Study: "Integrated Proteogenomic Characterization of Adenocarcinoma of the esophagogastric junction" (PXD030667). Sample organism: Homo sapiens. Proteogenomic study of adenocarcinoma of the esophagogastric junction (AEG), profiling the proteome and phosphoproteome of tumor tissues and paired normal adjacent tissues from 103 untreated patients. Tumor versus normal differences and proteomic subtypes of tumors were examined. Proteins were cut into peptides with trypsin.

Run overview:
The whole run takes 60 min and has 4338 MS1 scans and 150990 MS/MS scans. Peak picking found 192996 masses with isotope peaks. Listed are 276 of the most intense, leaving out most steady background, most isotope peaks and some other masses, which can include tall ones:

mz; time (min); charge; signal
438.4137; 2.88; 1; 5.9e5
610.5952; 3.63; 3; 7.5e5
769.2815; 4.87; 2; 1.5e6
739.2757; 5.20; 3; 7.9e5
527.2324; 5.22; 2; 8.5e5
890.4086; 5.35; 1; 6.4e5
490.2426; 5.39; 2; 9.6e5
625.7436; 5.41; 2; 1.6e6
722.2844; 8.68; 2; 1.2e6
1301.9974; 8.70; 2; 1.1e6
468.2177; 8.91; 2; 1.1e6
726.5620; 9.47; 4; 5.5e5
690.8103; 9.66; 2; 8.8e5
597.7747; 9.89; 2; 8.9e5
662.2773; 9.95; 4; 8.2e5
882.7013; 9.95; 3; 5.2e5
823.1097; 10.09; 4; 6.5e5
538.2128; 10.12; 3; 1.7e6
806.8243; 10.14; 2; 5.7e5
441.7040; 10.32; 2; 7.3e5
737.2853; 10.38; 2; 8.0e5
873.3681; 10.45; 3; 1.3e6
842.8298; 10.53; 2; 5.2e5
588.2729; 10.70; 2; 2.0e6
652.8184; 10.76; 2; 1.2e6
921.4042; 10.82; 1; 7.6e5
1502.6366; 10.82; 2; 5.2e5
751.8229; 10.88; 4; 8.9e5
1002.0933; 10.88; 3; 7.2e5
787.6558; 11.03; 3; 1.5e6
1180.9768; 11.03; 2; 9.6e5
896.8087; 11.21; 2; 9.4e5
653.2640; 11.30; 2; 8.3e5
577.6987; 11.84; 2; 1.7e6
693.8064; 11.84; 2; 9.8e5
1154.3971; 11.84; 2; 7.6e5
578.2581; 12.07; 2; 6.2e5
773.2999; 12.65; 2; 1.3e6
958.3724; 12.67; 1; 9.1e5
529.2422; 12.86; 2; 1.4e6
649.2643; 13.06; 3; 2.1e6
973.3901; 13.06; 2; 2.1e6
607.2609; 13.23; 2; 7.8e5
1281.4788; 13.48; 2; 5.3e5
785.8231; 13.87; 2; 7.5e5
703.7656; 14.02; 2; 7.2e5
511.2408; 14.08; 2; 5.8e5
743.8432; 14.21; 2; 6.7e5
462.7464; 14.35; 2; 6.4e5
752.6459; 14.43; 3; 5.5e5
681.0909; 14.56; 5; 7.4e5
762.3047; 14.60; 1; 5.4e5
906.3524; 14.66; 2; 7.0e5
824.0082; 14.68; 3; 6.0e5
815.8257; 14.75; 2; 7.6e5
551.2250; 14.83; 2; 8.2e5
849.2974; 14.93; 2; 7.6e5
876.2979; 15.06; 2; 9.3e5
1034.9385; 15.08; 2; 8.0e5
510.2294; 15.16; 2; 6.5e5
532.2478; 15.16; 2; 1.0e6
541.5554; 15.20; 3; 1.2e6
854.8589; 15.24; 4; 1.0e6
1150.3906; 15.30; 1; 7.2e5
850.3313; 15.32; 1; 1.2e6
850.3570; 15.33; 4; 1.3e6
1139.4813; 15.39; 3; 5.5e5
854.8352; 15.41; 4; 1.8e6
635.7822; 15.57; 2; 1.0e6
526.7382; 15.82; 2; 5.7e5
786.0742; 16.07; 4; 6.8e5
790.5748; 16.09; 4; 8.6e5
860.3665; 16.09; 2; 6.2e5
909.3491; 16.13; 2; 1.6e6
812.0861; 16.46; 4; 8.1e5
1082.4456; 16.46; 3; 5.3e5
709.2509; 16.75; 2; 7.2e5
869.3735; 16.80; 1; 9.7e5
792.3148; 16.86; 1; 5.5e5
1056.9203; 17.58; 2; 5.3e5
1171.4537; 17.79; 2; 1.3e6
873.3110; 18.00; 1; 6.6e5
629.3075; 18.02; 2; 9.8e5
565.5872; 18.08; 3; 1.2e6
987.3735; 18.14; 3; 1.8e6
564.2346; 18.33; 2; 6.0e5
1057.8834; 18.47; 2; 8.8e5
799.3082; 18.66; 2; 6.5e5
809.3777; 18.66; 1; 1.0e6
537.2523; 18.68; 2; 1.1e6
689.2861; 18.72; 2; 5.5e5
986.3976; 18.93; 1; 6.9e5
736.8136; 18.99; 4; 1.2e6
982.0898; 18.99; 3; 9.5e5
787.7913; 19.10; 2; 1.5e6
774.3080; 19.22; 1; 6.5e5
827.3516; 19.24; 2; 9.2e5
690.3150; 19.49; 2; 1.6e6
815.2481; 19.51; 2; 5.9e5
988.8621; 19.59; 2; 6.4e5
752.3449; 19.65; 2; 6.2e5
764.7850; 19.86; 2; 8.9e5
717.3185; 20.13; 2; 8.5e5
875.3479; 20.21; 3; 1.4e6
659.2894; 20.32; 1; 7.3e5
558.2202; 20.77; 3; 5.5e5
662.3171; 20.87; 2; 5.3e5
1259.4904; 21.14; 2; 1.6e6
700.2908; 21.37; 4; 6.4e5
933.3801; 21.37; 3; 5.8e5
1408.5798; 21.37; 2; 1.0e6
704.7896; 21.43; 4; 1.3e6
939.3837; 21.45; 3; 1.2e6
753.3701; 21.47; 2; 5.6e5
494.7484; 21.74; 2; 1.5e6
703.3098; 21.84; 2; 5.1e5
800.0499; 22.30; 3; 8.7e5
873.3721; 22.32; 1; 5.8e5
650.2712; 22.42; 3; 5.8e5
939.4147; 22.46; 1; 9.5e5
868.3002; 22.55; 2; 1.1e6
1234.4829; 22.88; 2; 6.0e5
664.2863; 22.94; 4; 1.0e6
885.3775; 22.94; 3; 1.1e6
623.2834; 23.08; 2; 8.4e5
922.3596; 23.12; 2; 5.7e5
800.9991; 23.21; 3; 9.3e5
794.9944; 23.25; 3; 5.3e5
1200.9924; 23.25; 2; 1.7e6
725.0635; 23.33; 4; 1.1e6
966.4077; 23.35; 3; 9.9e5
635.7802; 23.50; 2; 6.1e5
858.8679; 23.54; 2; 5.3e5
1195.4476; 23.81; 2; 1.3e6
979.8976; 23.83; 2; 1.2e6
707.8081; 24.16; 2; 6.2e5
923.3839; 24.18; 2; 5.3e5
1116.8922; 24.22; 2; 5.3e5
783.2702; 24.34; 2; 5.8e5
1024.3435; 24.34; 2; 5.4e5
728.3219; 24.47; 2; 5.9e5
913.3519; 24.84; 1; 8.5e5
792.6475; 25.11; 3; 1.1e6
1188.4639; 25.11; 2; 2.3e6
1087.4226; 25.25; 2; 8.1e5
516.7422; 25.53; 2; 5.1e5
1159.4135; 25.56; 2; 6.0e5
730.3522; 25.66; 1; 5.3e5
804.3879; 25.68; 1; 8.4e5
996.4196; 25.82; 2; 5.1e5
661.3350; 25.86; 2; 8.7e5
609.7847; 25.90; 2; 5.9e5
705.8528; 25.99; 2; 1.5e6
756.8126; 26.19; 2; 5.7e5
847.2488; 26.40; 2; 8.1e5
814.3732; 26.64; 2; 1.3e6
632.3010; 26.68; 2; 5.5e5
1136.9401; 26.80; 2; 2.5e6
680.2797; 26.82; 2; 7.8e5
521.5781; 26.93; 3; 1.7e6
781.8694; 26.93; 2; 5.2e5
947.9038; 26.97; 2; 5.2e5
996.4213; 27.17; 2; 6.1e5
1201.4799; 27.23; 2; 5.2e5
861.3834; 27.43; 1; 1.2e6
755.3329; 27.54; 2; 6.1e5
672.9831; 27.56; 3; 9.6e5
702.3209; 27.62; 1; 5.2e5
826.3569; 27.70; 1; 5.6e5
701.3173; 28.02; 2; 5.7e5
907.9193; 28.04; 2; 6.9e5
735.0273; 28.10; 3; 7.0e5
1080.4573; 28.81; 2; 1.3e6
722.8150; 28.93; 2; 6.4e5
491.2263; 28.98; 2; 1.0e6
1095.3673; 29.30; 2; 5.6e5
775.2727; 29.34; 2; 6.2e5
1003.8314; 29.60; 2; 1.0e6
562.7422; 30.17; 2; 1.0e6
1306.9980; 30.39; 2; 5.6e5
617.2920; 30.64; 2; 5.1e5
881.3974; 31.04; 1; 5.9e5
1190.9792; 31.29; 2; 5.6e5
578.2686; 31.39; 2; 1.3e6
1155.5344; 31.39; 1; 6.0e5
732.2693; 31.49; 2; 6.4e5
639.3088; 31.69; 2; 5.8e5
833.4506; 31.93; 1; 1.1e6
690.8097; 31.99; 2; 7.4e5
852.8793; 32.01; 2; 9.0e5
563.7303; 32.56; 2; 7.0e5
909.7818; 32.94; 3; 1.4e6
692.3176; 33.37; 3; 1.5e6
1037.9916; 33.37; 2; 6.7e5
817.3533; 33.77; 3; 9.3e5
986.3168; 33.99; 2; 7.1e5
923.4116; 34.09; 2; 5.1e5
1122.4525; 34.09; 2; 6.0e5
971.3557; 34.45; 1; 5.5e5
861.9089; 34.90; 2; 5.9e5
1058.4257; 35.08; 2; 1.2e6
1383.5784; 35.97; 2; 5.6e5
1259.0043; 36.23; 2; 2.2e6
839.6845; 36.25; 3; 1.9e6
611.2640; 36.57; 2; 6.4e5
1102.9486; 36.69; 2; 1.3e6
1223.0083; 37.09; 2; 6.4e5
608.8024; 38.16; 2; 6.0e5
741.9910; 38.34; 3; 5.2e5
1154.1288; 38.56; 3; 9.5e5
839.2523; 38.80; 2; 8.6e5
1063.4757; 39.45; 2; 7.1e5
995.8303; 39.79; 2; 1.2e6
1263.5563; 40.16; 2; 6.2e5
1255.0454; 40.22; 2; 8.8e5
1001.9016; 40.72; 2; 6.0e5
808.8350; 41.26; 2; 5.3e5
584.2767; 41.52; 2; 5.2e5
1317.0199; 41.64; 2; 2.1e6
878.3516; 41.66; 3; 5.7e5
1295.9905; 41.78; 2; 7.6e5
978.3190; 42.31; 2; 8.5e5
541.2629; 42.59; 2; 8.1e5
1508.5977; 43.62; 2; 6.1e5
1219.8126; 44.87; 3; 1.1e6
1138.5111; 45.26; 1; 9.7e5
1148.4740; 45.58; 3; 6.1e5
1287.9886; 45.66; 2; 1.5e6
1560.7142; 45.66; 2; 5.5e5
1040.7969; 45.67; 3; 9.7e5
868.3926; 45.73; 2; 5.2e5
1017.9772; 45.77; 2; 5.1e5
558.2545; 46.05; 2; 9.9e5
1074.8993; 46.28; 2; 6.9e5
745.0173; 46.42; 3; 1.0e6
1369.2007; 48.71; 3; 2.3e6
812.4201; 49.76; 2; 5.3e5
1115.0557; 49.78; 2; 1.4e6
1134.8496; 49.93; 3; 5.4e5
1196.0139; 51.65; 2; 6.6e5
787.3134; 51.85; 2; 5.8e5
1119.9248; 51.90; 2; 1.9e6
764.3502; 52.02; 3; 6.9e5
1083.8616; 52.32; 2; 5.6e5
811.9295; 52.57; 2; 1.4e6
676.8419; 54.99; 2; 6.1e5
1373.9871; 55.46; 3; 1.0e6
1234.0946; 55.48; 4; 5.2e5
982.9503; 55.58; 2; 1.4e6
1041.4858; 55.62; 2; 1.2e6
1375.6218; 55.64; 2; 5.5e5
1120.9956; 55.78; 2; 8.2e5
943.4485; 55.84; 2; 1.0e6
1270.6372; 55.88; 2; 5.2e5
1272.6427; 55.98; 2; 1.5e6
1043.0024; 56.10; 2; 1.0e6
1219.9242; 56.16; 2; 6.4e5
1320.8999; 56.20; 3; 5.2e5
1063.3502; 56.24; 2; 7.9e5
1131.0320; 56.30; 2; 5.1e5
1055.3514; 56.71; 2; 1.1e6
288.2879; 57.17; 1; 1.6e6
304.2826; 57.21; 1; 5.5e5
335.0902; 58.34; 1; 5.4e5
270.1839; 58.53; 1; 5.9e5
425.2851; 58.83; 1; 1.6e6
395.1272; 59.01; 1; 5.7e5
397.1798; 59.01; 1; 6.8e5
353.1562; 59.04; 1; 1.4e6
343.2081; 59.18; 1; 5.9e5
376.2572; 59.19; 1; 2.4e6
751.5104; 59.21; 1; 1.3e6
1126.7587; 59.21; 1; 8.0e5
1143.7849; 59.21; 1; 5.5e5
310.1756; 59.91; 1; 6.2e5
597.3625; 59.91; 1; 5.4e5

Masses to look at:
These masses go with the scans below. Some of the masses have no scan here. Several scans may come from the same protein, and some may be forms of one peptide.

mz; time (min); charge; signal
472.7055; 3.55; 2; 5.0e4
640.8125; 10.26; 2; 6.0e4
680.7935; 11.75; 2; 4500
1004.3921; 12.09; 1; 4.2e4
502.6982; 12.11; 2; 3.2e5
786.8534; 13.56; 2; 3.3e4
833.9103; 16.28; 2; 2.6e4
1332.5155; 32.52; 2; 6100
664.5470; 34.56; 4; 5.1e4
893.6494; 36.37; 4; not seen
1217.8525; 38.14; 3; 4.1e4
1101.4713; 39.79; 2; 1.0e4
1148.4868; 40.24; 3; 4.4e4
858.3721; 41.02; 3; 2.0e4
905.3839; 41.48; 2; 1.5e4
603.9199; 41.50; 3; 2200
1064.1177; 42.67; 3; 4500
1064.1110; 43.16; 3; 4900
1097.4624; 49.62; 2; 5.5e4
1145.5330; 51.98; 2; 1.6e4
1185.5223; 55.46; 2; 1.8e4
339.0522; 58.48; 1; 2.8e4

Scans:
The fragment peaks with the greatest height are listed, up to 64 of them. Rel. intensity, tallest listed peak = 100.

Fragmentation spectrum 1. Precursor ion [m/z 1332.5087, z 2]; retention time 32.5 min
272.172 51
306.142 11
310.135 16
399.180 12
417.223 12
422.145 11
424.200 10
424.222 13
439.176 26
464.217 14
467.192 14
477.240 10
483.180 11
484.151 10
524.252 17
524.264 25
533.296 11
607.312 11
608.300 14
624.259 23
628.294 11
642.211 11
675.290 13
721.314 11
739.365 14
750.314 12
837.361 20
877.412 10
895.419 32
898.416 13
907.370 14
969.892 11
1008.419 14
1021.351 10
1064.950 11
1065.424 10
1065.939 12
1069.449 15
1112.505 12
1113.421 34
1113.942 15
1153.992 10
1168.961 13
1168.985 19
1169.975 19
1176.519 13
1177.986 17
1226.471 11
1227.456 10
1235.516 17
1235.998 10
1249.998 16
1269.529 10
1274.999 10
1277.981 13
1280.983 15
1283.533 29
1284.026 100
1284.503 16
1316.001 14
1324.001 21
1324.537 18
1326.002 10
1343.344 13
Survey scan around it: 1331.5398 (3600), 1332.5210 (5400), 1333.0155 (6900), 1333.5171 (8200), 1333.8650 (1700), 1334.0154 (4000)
Interpreted peaks: 272.172 is y2 +PR, 524.252 is y4 +HD, 895.419 is y7 +EEI, 1113.421 is y18(2+), 1226.471 is y20(2+) +PE, 310.135 is b3 +PDP, 439.176 is b4 +E, 837.361 is b8, 1324.537 is b12, 877.412 is y7-18, 1168.961 is y19-18(2+), 1274.999 is y21-18(2+), 1283.533 is parent-98(2+), 1324.001 is parent-17(2+)
Candidates, best first:
* PDPEPVSDNEEDS[+79.9663]YDEEIHDPR (0.75)
* PDPEPVSDNEEDSY[+79.9663]DEEIHDPR (0.05)
* PDPEPVS[+79.9663]DNEEDSYDEEIHDPR (0.05)
* anything else (0.15)
The doubt is over which residue is modified.
From: Tight junction protein 1 (TJP1, Q07157)

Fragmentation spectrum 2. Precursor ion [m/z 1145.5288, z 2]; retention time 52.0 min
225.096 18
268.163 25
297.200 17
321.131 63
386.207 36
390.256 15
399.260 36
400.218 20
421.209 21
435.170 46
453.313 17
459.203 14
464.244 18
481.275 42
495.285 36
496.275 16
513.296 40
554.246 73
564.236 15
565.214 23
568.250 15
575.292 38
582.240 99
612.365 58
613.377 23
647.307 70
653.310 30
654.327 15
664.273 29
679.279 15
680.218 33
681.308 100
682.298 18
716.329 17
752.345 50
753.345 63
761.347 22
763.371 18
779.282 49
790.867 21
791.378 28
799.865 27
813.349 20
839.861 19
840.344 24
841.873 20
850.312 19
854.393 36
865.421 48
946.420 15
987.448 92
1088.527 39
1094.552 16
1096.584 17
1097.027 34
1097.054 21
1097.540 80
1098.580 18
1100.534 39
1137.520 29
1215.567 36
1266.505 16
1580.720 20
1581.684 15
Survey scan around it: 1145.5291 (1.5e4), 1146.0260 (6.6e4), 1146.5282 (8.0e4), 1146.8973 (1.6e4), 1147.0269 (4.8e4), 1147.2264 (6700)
Interpreted peaks: 647.307 is y6, 1266.505 is y11, 1581.684 is y14 +DLS, 839.861 is y15(2+) +P, 946.420 is y17(2+) +NV, 399.260 is b4, 513.296 is b5 +N, 612.365 is b6 +V, 716.329 is y7-98, 1580.720 is y15-98, 790.867 is y15-98(2+), 268.163 is b3-18, 495.285 is b5-18, 496.275 is b5-17
Candidates, best first:
* ATLLNVPDLSDSIHS[+79.9663]ANASER (0.75)
* ATLLNVPDLSDS[+79.9663]IHSANASER (0.10)
* anything else (0.15)
The doubt is over which residue is modified.
From: Tight junction protein 1 (TJP1, Q07157)

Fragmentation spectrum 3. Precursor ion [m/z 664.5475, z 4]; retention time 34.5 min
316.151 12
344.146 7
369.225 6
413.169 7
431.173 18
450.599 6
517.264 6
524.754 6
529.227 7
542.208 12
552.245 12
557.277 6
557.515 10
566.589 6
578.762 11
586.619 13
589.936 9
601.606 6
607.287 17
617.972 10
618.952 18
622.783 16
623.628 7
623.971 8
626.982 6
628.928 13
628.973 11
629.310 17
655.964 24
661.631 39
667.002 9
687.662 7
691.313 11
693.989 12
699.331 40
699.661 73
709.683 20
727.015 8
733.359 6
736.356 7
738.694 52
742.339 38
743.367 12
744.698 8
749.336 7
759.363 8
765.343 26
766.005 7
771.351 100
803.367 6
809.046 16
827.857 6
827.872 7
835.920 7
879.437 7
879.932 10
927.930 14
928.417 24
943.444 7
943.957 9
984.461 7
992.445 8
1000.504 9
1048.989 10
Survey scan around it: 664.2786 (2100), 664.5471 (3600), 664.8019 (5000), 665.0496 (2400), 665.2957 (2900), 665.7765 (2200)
Interpreted peaks: 369.225 is y3 +PPR, 622.783 is y10(2+), 691.313 is y11(2+) +H, 827.857 is y14(2+) +ASD, 552.245 is y14(3+), 589.936 is y15(3+) +L, 927.930 is y16(2+) +S, 618.952 is y16(3+), 661.631 is y17(3+) +Q, 699.331 is y18(3+) +I, 742.339 is y19(3+) +E, 771.351 is y20(3+) +S, 578.762 is y20(4+), 809.046 is y21(3+) +I, 344.146 is b3 +DDI, 431.173 is b4 +S, 743.367 is y13-98(2+), 413.169 is b4-18, 542.208 is b5-18, 984.461 is b9-17, 316.151 is a3, 699.661 is y18(3+) 13C
Candidates, best first:
* DDISEIQSLASDHSGRS[+79.9663]HDRPPR (0.50)
* DDISEIQSLASDHS[+79.9663]GRSHDRPPR (0.45)
The doubt is over which residue is modified.
From: Tight junction protein 1 (TJP1, Q07157)

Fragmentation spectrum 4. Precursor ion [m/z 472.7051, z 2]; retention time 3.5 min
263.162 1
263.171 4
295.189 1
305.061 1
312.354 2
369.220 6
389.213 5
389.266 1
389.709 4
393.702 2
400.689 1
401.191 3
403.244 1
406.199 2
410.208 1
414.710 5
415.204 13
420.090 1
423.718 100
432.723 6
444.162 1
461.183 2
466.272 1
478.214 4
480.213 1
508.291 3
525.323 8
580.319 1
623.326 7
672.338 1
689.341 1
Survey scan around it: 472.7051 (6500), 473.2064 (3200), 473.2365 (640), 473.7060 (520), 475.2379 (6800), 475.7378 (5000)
Interpreted peaks: 369.220 is y3 +PPR, 525.323 is y4 +R, 263.162 is y4(2+), 389.213 is y6(2+) +HD, 305.061 is b2 +S[+79.9663]H, 420.090 is b3 +D, 508.291 is y4-17, 623.326 is y5-17, 478.214 is b4-98, 423.718 is parent-98(2+)
Candidates, best first:
* S[+79.9663]HDRPPR (0.98)
From: Tight junction protein 1 (TJP1, Q07157)

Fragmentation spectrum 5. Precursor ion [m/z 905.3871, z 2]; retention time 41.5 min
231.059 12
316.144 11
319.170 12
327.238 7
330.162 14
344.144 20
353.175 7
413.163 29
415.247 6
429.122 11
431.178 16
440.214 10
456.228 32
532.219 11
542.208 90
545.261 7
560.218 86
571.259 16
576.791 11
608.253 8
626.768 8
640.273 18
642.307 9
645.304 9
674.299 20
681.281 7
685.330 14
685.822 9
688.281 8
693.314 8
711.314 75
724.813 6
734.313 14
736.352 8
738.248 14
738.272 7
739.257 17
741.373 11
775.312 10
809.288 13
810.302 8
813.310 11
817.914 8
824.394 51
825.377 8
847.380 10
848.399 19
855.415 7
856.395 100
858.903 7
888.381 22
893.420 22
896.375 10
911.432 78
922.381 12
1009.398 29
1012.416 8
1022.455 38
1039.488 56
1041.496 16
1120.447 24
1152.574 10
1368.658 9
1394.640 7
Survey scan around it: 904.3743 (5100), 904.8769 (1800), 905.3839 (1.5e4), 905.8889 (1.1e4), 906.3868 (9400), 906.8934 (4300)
Interpreted peaks: 319.170 is y3 +SGR, 456.228 is y4 +H, 571.259 is y5 +D, 738.248 is y6 +S[+79.9663], 809.288 is y7 +A, 922.381 is y8 +L, 1009.398 is y9 +S, 231.059 is b2 +DD, 344.144 is b3 +I, 431.178 is b4 +S, 560.218 is b5 +E, 888.381 is b8 +IQS, 640.273 is y6-98, 711.314 is y7-98, 824.394 is y8-98, 911.432 is y9-98, 1039.488 is y10-98, 1120.447 is y10-17, 1152.574 is y11-98, 576.791 is y11-98(2+), 681.281 is y12-18(2+), 1368.658 is y13-98, 724.813 is y13-18(2+), 741.373 is y14-98(2+), 413.163 is b4-18, 542.208 is b5-18, 316.144 is a3, 532.219 is a5, 856.395 is parent-98(2+), 896.375 is parent-18(2+), 330.162 is int ISE
Candidates, best first:
* DDISEIQSLAS[+79.9663]DHSGR (0.99)
From: Tight junction protein 1 (TJP1, Q07157)

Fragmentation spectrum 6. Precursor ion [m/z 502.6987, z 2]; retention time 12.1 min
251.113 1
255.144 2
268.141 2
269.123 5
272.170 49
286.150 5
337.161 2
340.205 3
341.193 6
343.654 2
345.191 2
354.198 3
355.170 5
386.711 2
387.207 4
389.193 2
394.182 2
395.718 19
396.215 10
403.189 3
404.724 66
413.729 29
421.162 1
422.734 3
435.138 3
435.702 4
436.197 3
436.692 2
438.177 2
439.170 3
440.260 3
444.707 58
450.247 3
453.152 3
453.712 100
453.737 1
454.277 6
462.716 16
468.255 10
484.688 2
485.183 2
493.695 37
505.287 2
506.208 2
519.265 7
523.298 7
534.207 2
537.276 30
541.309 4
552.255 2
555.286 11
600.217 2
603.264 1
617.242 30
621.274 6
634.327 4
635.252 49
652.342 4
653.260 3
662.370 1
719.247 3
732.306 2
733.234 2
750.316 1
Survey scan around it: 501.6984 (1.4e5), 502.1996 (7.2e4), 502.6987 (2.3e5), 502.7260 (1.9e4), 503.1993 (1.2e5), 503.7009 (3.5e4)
Interpreted peaks: 272.170 is y2 +PR, 439.170 is y3 +S[+79.9663], 552.255 is y4 +L, 719.247 is y5 +S[+79.9663], 438.177 is y6(2+) +R, 286.150 is b2 +ER, 453.152 is b3 +S[+79.9663], 733.234 is b5 +LS[+79.9663], 255.144 is y2-17, 341.193 is y3-98, 421.162 is y3-18, 454.277 is y4-98, 621.274 is y5-98, 389.193 is y6-98(2+), 268.141 is b2-18, 269.123 is b2-17, 355.170 is b3-98, 435.138 is b3-18, 468.255 is b4-98, 635.252 is b5-98, 732.306 is b6-98, 453.712 is parent-98(2+), 493.695 is parent-18(2+)
Candidates, best first:
* ERS[+79.9663]LS[+79.9663]PR (0.99)
From: Tight junction protein 1 (TJP1, Q07157)

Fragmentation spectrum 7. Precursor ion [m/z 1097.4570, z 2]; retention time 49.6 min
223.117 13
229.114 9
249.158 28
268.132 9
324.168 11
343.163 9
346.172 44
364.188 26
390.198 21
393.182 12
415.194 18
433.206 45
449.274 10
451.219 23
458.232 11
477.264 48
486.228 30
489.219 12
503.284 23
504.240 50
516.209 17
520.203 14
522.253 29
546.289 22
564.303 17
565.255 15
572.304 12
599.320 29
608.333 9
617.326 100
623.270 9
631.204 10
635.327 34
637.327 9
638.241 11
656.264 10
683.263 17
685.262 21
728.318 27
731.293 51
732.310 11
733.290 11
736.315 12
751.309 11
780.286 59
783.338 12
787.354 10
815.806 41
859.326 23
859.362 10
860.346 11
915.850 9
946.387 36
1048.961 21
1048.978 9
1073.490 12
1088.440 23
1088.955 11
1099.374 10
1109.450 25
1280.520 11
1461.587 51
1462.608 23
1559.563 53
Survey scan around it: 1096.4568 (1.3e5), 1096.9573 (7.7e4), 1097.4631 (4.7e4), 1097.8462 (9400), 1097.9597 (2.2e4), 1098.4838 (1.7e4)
Interpreted peaks: 565.255 is y5, 728.318 is y6 +Y, 859.362 is y7 +M, 946.387 is y8 +S, 1109.450 is y9 +Y, 1559.563 is y13, 780.286 is y13(2+), 815.806 is y14(2+) +A, 859.326 is y15(2+) +S, 915.850 is y16(2+) +L, 364.188 is b3 +LSY, 477.264 is b4 +L, 564.303 is b5 +S, 1461.587 is y13-98, 731.293 is y13-98(2+), 346.172 is b3-18, 546.289 is b5-18, 617.326 is b6-18, 449.274 is a4, 1088.440 is parent-18(2+), 1088.955 is parent-17(2+), 451.219 is int SYLS
Candidates, best first:
* LSYLSAPGS[+79.9663]EYSMYSTDSR (0.99)
From: Tight junction protein 1 (TJP1, Q07157)

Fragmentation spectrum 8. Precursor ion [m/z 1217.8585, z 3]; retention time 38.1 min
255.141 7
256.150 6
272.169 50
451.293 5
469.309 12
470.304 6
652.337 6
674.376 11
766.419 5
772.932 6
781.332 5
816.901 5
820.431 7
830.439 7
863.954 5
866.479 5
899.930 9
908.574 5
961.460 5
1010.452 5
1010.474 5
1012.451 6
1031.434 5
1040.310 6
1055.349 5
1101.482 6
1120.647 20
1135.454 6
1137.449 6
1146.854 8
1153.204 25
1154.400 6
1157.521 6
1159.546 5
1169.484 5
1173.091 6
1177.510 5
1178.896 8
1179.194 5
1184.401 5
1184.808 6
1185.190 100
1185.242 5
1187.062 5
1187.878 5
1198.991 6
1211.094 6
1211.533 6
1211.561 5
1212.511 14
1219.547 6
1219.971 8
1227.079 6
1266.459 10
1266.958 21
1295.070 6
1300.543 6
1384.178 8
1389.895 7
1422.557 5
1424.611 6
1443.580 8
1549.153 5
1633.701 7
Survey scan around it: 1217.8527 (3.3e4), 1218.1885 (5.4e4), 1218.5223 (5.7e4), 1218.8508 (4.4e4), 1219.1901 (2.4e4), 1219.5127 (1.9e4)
Interpreted peaks: 272.169 is y2 +PR, 1010.452 is y8, 1055.349 is y16(2+), 1266.459 is y20(2+), 469.309 is b4, 908.574 is b8, 1120.647 is b10 +PD, 1443.580 is b24(2+), 255.141 is y2-17, 863.954 is b16-98(2+), 961.460 is b17-17(2+), 1185.190 is parent-98(3+), 652.337 is int PVSRPD, 1266.958 is y20(2+) 13C
Candidates, best first:
* KVQIPVSRPDPEPVS[+79.9663]DNEEDS[+79.9663]YDEEIHDPR (0.45)
* KVQIPVSRPDPEPVS[+79.9663]DNEEDSY[+79.9663]DEEIHDPR (0.35)
* KVQIPVSRPDPEPVSDNEEDS[+79.9663]Y[+79.9663]DEEIHDPR (0.05)
The doubt is over which residue is modified.
From: Tight junction protein 1 (TJP1, Q07157)

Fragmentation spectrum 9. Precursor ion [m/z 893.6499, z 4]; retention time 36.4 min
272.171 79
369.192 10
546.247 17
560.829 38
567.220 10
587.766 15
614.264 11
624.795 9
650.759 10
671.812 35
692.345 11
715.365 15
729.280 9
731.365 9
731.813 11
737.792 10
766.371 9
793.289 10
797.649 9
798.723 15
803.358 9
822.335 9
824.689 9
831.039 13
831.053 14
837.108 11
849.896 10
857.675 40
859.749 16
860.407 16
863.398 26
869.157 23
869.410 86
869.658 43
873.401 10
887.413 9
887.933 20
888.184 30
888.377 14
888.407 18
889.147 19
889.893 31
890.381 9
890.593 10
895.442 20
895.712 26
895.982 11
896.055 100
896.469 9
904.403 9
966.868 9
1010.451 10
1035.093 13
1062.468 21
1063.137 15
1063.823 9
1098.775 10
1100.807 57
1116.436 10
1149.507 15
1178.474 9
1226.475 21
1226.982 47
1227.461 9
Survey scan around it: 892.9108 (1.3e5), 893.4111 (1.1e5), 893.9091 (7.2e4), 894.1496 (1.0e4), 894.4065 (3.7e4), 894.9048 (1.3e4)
Interpreted peaks: 272.171 is y2 +PR, 766.371 is y6, 1010.451 is y8 +DE, 1226.475 is y20(2+), 1035.093 is y26(3+), 560.829 is b10(2+), 1062.468 is b27(3+), 1100.807 is b28(3+) +D, 369.192 is y3-18, 869.157 is parent-98(4+), 889.147 is parent-18(4+), 869.410 is parent-98(4+) 13C, 869.658 is parent-98(4+) 13C2, 1226.982 is y20(2+) 13C
Candidates, best first:
* KVQIPVSRPDPEPVSDNEEDSY[+79.9663]DEEIHDPR (0.55)
* anything else (0.45)
From: Tight junction protein 1 (TJP1, Q07157), if the peptide is right

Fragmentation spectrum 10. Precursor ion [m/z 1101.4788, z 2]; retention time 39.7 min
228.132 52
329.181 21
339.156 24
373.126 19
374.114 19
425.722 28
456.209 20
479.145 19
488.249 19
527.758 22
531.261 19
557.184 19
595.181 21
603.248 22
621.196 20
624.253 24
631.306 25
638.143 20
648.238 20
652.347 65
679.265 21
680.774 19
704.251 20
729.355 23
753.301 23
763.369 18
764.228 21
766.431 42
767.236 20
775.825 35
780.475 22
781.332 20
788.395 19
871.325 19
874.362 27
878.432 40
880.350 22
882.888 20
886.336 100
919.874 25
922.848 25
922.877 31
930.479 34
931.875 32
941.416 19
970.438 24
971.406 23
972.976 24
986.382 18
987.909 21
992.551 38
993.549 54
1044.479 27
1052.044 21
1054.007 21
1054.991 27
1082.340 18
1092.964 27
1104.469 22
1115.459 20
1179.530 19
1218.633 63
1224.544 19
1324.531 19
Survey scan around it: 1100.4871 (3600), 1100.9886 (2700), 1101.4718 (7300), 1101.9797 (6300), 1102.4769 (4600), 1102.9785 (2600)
Interpreted peaks: 621.196 is y5, 987.909 is y17(2+), 228.132 is b2 +VQ, 780.475 is b7, 992.551 is b9 +PD, 1218.633 is b11 +PE, 970.438 is b17(2+), 374.114 is y3-18, 886.336 is y8-98, 1324.531 is y12-98, 922.877 is y16-17(2+), 1092.964 is parent-17(2+)
Candidates, best first:
* VQIPVSRPDPEPVS[+79.9663]DNEED (0.75)
* anything else (0.25)
From: Tight junction protein 1 (TJP1, Q07157), if the peptide is right

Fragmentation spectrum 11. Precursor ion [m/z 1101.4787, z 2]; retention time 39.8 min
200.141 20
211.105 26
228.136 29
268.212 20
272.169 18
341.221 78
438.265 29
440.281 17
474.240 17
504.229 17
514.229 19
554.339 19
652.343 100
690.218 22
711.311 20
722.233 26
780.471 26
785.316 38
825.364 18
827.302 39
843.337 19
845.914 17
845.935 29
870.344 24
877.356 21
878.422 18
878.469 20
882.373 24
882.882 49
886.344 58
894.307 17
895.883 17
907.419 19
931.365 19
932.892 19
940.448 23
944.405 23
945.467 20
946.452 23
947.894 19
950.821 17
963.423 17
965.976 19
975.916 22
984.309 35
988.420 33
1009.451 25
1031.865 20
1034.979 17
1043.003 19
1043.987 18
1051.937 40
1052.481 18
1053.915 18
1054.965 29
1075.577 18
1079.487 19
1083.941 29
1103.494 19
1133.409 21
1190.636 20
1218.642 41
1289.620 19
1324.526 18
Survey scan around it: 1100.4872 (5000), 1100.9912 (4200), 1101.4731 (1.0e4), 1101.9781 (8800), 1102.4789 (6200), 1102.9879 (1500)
Interpreted peaks: 984.309 is y8, 931.365 is y16(2+), 1051.937 is y18(2+) +QI, 228.136 is b2 +VQ, 341.221 is b3 +I, 438.265 is b4 +P, 780.471 is b7 +VSR, 1218.642 is b11, 1034.979 is b18(2+), 690.218 is y6-98, 886.344 is y8-98, 1324.526 is y12-98, 882.373 is y16-98(2+), 211.105 is b2-17, 200.141 is a2, 1052.481 is parent-98(2+), 722.233 is int PVS[+79.9663]DNE, 882.882 is y16-98(2+) 13C
Candidates, best first:
* VQIPVSRPDPEPVS[+79.9663]DNEED (0.75)
* anything else (0.25)
From: Tight junction protein 1 (TJP1, Q07157), if the peptide is right

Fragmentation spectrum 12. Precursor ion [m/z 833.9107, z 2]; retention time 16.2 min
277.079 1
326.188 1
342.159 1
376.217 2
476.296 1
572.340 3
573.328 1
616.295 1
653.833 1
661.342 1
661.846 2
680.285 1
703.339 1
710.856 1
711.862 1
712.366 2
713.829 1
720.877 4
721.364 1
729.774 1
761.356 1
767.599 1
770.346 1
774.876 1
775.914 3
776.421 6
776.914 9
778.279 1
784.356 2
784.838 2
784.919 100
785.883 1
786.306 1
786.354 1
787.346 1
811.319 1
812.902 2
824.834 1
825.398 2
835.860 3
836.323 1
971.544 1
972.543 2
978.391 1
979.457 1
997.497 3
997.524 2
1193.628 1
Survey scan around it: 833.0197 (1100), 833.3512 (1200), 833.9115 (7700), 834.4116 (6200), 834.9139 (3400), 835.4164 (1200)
Interpreted peaks: 376.217 is y3 +QTK, 572.340 is y5 +PV, 616.295 is b5, 720.877 is y13-98(2+), 761.356 is y13-17(2+), 712.366 is b6-17, 997.497 is b9-98, 1193.628 is b11-98, 661.342 is b12-98(2+), 711.862 is b13-98(2+), 784.919 is parent-98(2+), 825.398 is parent-17(2+), 661.846 is b12-98(2+) 13C
Candidates, best first:
* KSREDLS[+79.9663]AQPVQTK (0.80)
* KS[+79.9663]REDLSAQPVQTK (0.10)
The doubt is over which residue is modified.
From: Tight junction protein 1 (TJP1, Q07157)

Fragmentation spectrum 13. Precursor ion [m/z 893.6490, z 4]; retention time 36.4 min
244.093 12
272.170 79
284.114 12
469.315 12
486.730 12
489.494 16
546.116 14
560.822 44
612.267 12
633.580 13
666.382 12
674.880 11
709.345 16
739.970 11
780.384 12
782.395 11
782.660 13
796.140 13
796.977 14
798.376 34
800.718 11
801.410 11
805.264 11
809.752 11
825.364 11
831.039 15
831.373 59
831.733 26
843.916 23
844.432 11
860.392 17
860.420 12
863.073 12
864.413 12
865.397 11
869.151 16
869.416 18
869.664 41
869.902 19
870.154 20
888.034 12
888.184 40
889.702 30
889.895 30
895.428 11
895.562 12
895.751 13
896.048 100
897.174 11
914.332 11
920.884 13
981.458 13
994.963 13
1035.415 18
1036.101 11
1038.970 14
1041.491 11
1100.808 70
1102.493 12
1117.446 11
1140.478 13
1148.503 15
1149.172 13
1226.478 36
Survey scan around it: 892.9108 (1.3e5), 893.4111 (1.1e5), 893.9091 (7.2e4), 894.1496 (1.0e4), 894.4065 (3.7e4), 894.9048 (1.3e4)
Interpreted peaks: 272.170 is y2 +PR, 895.428 is y7, 914.332 is y14(2+), 1226.478 is y20(2+), 1148.503 is y29(3+), 469.315 is b4, 560.822 is b10(2+), 1100.808 is b28(3+), 869.151 is parent-98(4+)
Candidates, best first:
* KVQIPVSRPDPEPVSDNEEDSY[+79.9663]DEEIHDPR (0.55)
* anything else (0.45)
From: Tight junction protein 1 (TJP1, Q07157), if the peptide is right

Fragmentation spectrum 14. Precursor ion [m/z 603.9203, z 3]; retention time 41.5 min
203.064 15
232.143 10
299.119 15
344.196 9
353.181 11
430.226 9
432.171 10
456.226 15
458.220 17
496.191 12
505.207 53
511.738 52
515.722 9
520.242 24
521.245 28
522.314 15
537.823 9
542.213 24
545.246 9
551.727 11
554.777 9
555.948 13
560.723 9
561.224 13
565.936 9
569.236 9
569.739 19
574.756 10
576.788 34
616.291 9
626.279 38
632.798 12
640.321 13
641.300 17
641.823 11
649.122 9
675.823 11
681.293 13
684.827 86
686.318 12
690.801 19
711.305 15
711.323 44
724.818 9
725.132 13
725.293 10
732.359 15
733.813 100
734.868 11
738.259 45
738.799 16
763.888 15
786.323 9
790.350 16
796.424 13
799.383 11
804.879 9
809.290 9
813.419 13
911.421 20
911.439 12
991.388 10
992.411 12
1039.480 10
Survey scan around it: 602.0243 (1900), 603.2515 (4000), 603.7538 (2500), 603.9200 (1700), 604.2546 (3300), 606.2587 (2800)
Same neutral mass as scan 5, in a different charge state and at about the same time. Shared peaks include scan 5's y4, y6 and y7.
Interpreted peaks: 232.143 is y2 +GR, 456.226 is y4 +HS, 738.259 is y6 +S[+79.9663]D, 809.290 is y7 +A, 505.207 is y9(2+) +SL, 569.236 is y10(2+) +Q, 733.813 is y13(2+) +SEI, 790.350 is y14(2+) +I, 711.323 is y7-98, 911.439 is y9-98, 991.388 is y9-18, 1039.480 is y10-98, 520.242 is y10-98(2+), 560.723 is y10-17(2+), 576.788 is y11-98(2+), 681.293 is y12-18(2+), 684.827 is y13-98(2+), 724.818 is y13-18(2+), 725.293 is y13-17(2+), 542.213 is b5-18, 203.064 is a2, 458.220 is int SEIQ
Candidates, best first:
* DDISEIQSLAS[+79.9663]DHSGR (0.75)
* DDISEIQSLASDHS[+79.9663]GR (0.25)
The doubt is over which residue is modified.
From: Tight junction protein 1 (TJP1, Q07157)

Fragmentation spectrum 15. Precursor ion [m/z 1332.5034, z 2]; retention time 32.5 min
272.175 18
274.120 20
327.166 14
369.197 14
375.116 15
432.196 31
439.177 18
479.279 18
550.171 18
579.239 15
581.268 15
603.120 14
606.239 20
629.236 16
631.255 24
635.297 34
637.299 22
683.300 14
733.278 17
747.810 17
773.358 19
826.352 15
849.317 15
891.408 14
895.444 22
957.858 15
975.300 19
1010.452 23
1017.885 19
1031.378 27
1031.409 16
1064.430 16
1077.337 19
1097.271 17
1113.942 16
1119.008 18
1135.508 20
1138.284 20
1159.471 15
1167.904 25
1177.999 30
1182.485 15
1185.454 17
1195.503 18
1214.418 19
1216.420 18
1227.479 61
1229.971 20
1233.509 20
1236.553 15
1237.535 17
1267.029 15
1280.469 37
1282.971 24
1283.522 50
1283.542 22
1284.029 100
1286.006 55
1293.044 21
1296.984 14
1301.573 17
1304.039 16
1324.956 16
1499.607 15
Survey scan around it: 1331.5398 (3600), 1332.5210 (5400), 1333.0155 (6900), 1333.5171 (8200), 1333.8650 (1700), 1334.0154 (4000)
Interpreted peaks: 272.175 is y2 +PR, 895.444 is y7, 1010.452 is y8 +D, 439.177 is b4, 635.297 is b6 +PV, 1031.378 is b9 +S[+79.9663]DN, 1064.430 is y18-98(2+), 1283.522 is parent-98(2+), 1284.029 is parent-98(2+) 13C
Candidates, best first:
* PDPEPVS[+79.9663]DNEEDSYDEEIHDPR (0.30)
* PDPEPVSDNEEDS[+79.9663]YDEEIHDPR (0.15)
* anything else (0.55)
The doubt is over which residue is modified.
From: Tight junction protein 1 (TJP1, Q07157), if the peptide is right

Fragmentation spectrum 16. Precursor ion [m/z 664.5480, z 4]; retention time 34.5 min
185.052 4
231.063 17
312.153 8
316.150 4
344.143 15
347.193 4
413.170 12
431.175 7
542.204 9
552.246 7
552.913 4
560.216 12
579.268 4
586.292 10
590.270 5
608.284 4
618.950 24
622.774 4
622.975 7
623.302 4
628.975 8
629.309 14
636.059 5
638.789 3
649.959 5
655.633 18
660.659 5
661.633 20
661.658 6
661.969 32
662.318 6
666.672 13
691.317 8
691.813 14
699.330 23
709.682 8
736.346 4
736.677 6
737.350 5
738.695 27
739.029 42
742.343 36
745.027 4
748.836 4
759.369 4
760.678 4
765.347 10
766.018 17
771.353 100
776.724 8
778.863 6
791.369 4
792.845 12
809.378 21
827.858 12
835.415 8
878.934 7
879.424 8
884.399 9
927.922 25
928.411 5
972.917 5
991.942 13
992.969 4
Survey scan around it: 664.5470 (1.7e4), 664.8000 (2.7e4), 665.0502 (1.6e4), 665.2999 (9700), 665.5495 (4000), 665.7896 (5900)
Against scan 5, the neutral mass is about 845.40 Da heavier. Shared peaks include scan 5's b2, b3, b4 and b5.
Interpreted peaks: 579.268 is y9(2+), 622.774 is y10(2+) +S, 691.317 is y11(2+) +H, 748.836 is y12(2+) +D, 827.858 is y14(2+) +AS, 552.246 is y14(3+), 884.399 is y15(2+) +L, 927.922 is y16(2+) +S, 618.950 is y16(3+), 991.942 is y17(2+) +Q, 661.633 is y17(3+), 699.330 is y18(3+) +I, 742.343 is y19(3+) +E, 771.353 is y20(3+) +S, 231.063 is b2 +DD, 344.143 is b3 +I, 431.175 is b4 +S, 560.216 is b5 +E, 778.863 is y14-98(2+), 835.415 is y15-98(2+), 878.934 is y16-98(2+), 413.170 is b4-18, 542.204 is b5-18, 316.150 is a3, 661.969 is y17(3+) 13C
Candidates, best first:
* DDISEIQSLASDHSGRS[+79.9663]HDRPPR (0.80)
* DDISEIQSLASDHS[+79.9663]GRSHDRPPR (0.15)
The doubt is over which residue is modified.
From: Tight junction protein 1 (TJP1, Q07157)

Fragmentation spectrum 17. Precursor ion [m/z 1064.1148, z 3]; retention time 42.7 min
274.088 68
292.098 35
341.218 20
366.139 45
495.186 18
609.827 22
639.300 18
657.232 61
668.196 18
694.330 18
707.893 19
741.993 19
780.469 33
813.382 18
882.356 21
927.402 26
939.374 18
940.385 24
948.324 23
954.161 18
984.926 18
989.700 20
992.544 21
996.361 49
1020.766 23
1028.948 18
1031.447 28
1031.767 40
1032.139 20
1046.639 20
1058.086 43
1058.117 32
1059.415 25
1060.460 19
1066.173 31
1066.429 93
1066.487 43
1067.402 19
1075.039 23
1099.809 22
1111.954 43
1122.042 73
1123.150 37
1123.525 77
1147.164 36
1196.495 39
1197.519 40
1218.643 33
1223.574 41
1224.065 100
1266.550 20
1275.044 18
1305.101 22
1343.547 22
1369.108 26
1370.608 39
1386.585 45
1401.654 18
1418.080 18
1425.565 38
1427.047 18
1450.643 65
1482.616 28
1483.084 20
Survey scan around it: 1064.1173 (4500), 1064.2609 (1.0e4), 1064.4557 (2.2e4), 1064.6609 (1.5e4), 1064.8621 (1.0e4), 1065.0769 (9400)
Interpreted peaks: 1425.565 is y24(2+), 341.218 is b3 +VQI, 780.469 is b7, 992.544 is b9 +PD, 1218.643 is b11 +PE, 609.827 is b11(2+), 707.893 is b13(2+) +PV, 1275.044 is b22(2+), 1266.550 is b22-17(2+), 1031.447 is parent-98(3+), 1058.117 is parent-18(3+)
Candidates, best first:
* VQIPVSRPDPEPVSDNEEDSY[+79.9663]DEEIHD (0.35)
* VQIPVSRPDPEPVSDNEEDS[+79.9663]YDEEIHD (0.10)
* anything else (0.55)
The doubt is over which residue is modified.
From: Tight junction protein 1 (TJP1, Q07157), if the peptide is right

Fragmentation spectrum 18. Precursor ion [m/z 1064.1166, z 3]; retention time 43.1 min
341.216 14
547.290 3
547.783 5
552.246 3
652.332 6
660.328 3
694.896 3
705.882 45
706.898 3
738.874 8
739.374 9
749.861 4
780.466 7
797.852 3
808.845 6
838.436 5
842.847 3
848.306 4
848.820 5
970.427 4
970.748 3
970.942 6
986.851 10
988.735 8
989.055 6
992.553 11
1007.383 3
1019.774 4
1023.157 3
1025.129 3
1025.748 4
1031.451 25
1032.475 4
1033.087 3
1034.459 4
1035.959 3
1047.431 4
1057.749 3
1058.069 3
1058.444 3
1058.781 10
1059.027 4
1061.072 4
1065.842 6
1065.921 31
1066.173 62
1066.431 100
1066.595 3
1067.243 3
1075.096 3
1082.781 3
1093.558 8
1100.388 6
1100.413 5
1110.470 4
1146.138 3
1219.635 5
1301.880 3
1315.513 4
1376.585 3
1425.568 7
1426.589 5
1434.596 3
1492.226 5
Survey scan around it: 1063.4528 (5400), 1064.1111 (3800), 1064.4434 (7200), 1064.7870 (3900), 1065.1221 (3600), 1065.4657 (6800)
Interpreted peaks: 1007.383 is y8, 986.851 is y16(2+), 1425.568 is y24(2+), 341.216 is b3 +VQI, 780.466 is b7, 992.553 is b9 +PD, 970.427 is b17(2+), 1376.585 is y24-98(2+), 1031.451 is parent-98(3+), 1058.444 is parent-17(3+), 1058.781 is parent-17(3+) 13C
Candidates, best first:
* VQIPVSRPDPEPVS[+79.9663]DNEEDSYDEEIHD (0.55)
* VQIPVSRPDPEPVSDNEEDS[+79.9663]YDEEIHD (0.05)
* anything else (0.40)
The doubt is over which residue is modified.
From: Tight junction protein 1 (TJP1, Q07157), if the peptide is right

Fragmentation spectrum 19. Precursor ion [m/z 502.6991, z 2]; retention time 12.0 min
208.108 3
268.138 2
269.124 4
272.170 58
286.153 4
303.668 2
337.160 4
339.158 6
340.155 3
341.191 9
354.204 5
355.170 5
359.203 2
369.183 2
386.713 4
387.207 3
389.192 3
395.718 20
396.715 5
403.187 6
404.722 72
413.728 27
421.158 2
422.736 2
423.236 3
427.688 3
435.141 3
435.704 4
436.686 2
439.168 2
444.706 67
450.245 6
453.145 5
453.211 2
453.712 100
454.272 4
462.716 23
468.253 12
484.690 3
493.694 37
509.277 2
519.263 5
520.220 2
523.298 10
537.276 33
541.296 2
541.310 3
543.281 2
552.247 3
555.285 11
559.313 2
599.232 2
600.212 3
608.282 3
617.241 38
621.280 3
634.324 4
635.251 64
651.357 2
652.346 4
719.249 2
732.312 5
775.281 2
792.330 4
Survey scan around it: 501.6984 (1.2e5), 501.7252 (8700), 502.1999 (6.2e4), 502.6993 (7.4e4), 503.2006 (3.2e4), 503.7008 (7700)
Same precursor as scan 6 and at about the same time. Shared peaks include that scan's b2, b3, y2, y3, y4 and y5.
Interpreted peaks: 272.170 is y2 +PR, 439.168 is y3 +S[+79.9663], 552.247 is y4 +L, 719.249 is y5 +S[+79.9663], 286.153 is b2 +ER, 453.145 is b3 +S[+79.9663], 341.191 is y3-98, 421.158 is y3-18, 454.272 is y4-98, 621.280 is y5-98, 389.192 is y6-98(2+), 268.138 is b2-18, 269.124 is b2-17, 355.170 is b3-98, 435.141 is b3-18, 468.253 is b4-98, 635.251 is b5-98, 732.312 is b6-98, 453.712 is parent-98(2+), 493.694 is parent-18(2+)
Candidates, best first:
* ERS[+79.9663]LS[+79.9663]PR (0.99)
From: Tight junction protein 1 (TJP1, Q07157)

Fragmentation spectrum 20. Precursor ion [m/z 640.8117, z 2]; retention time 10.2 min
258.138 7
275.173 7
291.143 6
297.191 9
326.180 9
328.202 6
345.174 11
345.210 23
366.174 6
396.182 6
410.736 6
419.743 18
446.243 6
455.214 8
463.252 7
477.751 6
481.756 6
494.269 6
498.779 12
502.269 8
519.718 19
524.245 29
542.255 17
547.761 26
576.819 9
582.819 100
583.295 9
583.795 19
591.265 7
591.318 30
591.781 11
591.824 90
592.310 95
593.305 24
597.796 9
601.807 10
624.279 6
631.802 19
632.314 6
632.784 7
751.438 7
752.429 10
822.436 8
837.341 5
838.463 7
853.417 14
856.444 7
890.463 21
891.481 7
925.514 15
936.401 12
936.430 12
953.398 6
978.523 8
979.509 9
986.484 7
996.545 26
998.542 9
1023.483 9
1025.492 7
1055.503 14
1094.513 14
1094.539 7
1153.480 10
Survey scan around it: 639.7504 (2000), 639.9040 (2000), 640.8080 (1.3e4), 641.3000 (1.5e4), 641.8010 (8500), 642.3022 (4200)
Interpreted peaks: 345.210 is y3 +PTK, 1023.483 is y9, 1094.513 is y10 +A, 547.761 is y10(2+), 258.138 is b3 +SVA, 345.174 is b4 +S, 936.401 is b9, 751.438 is y7-18, 752.429 is y7-17, 838.463 is y8-98, 419.743 is y8-98(2+), 925.514 is y9-98, 463.252 is y9-98(2+), 996.545 is y10-98, 498.779 is y10-98(2+), 542.255 is b6-98, 591.824 is parent-98(2+), 631.802 is parent-18(2+), 297.191 is int PAK
Candidates, best first:
* SVASS[+79.9663]QPAKPTK (0.85)
* anything else (0.15)
From: Tight junction protein 1 (TJP1, Q07157)

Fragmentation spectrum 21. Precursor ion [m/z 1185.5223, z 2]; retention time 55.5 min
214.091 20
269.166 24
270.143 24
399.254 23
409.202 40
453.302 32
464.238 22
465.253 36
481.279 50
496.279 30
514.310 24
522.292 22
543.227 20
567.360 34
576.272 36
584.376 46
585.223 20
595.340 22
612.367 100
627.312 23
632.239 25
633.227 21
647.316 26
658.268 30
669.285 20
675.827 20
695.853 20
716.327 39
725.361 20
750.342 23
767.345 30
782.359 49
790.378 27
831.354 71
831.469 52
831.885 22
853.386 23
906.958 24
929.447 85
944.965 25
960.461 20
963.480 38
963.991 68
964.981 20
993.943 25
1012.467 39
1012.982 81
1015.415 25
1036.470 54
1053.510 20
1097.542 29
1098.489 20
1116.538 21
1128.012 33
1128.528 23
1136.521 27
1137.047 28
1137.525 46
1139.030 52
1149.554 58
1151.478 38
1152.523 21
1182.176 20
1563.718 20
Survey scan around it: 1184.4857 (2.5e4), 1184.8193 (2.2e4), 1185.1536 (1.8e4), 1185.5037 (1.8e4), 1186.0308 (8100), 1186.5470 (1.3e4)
Interpreted peaks: 576.272 is y5, 647.316 is y6 +A, 1151.478 is y10, 399.254 is b4, 612.367 is b6 +NV, 716.327 is y7-98, 853.386 is y8-98, 1053.510 is y10-98, 993.943 is y18-98(2+), 496.279 is b5-17, 595.340 is b6-17, 584.376 is a6, 1136.521 is parent-98(2+)
Candidates, best first:
* ATLLNVPDLS[+79.9663]DSIHS[+79.9663]ANASER (0.85)
* anything else (0.15)
From: Tight junction protein 1 (TJP1, Q07157)

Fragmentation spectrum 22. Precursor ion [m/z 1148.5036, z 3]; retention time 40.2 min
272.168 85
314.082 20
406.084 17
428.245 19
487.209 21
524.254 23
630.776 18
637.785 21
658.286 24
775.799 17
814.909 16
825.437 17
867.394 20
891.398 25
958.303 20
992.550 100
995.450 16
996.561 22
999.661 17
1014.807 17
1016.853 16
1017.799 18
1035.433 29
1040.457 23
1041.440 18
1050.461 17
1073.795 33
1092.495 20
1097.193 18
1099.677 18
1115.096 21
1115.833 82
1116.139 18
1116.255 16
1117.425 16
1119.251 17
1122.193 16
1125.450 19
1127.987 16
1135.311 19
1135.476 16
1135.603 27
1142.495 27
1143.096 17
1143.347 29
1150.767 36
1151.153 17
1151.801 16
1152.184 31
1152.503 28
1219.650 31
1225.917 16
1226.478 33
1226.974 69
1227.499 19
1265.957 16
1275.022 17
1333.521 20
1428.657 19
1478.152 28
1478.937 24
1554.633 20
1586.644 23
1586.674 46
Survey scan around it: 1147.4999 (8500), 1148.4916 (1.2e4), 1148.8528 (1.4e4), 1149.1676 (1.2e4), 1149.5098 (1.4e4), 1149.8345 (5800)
Interpreted peaks: 272.168 is y2 +PR, 524.254 is y4 +HD, 630.776 is y10(2+), 1226.478 is y20(2+), 992.550 is b9, 1092.495 is b19(2+), 1275.022 is b22(2+) +SYD, 1586.674 is b27(2+), 1115.833 is parent-98(3+), 1142.495 is parent-18(3+), 1226.974 is y20(2+) 13C
Candidates, best first:
* VQIPVSRPDPEPVS[+79.9663]DNEEDSYDEEIHDPR (0.40)
* VQIPVSRPDPEPVSDNEEDSY[+79.9663]DEEIHDPR (0.15)
* anything else (0.45)
The doubt is over which residue is modified.
From: Tight junction protein 1 (TJP1, Q07157), if the peptide is right

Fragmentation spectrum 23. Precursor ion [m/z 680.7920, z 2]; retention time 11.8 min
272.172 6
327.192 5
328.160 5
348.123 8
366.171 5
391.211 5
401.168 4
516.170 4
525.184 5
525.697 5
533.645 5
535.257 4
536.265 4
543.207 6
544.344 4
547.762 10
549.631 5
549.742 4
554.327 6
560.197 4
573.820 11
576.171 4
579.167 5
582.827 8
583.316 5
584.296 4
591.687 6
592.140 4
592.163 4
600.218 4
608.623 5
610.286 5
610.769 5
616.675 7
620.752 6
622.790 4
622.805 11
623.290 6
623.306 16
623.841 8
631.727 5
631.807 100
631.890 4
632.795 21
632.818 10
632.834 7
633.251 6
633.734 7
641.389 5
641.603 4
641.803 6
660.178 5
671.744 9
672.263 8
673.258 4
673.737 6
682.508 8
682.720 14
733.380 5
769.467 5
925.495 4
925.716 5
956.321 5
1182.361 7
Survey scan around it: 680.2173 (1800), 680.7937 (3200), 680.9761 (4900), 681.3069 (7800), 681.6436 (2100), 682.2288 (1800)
Interpreted peaks: 544.344 is y5, 641.389 is y6 +P, 769.467 is y7 +Q, 547.762 is y10(2+) +ASS[+79.9663], 592.140 is b5, 925.495 is y9-98, 631.807 is parent-98(2+)
Candidates, best first:
* S[+79.9663]VASS[+79.9663]QPAKPTK (0.50)
* S[+79.9663]VAS[+79.9663]SQPAKPTK (0.35)
The doubt is over which residue is modified.
From: Tight junction protein 1 (TJP1, Q07157)

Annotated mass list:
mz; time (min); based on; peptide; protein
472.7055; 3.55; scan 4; S[+79.9663]HDRPPR; TJP1
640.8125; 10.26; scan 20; SVASS[+79.9663]QPAKPTK; TJP1
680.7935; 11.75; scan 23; S[+79.9663]VASS[+79.9663]QPAKPTK (site uncertain); TJP1
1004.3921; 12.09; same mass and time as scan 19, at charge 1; ERS[+79.9663]LS[+79.9663]PR; TJP1
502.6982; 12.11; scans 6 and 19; ERS[+79.9663]LS[+79.9663]PR; TJP1
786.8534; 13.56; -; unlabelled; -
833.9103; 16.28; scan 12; KSREDLS[+79.9663]AQPVQTK (site uncertain); TJP1
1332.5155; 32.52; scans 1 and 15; PDPEPVSDNEEDS[+79.9663]YDEEIHDPR (site uncertain); TJP1
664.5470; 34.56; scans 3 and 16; DDISEIQSLASDHSGRS[+79.9663]HDRPPR (site uncertain); TJP1
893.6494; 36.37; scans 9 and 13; KVQIPVSRPDPEPVSDNEEDSY[+79.9663]DEEIHDPR (uncertain); TJP1, if the peptide is right
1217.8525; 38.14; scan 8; KVQIPVSRPDPEPVS[+79.9663]DNEEDS[+79.9663]YDEEIHDPR (site uncertain); TJP1
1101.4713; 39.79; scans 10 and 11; VQIPVSRPDPEPVS[+79.9663]DNEED (uncertain); TJP1, if the peptide is right
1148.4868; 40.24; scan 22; VQIPVSRPDPEPVS[+79.9663]DNEEDSYDEEIHDPR (only a guess); TJP1, if the peptide is right
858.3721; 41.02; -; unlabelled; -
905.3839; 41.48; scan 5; DDISEIQSLAS[+79.9663]DHSGR; TJP1
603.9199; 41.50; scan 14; DDISEIQSLAS[+79.9663]DHSGR (site uncertain); TJP1
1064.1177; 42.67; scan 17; VQIPVSRPDPEPVSDNEEDSY[+79.9663]DEEIHD (only a guess); TJP1, if the peptide is right
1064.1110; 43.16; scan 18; VQIPVSRPDPEPVS[+79.9663]DNEEDSYDEEIHD (uncertain); TJP1, if the peptide is right
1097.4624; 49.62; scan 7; LSYLSAPGS[+79.9663]EYSMYSTDSR; TJP1
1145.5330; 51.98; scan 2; ATLLNVPDLSDSIHS[+79.9663]ANASER (site uncertain); TJP1
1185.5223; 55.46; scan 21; ATLLNVPDLS[+79.9663]DSIHS[+79.9663]ANASER; TJP1
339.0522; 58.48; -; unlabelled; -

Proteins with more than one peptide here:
- Scans 1, 2, 3, 4, 5, 6, 7, 8, 12, 14, 16, 19, 20, 21 and 23: 10 peptides of Tight junction protein 1 (TJP1, Q07157). These scans cover residues 111-140, 164-170, 175-186, 266-309, 616-629 and 820-838 of its 1748 residues. Scans 9, 10, 11, 13, 15, 17, 18 and 22 may belong here too.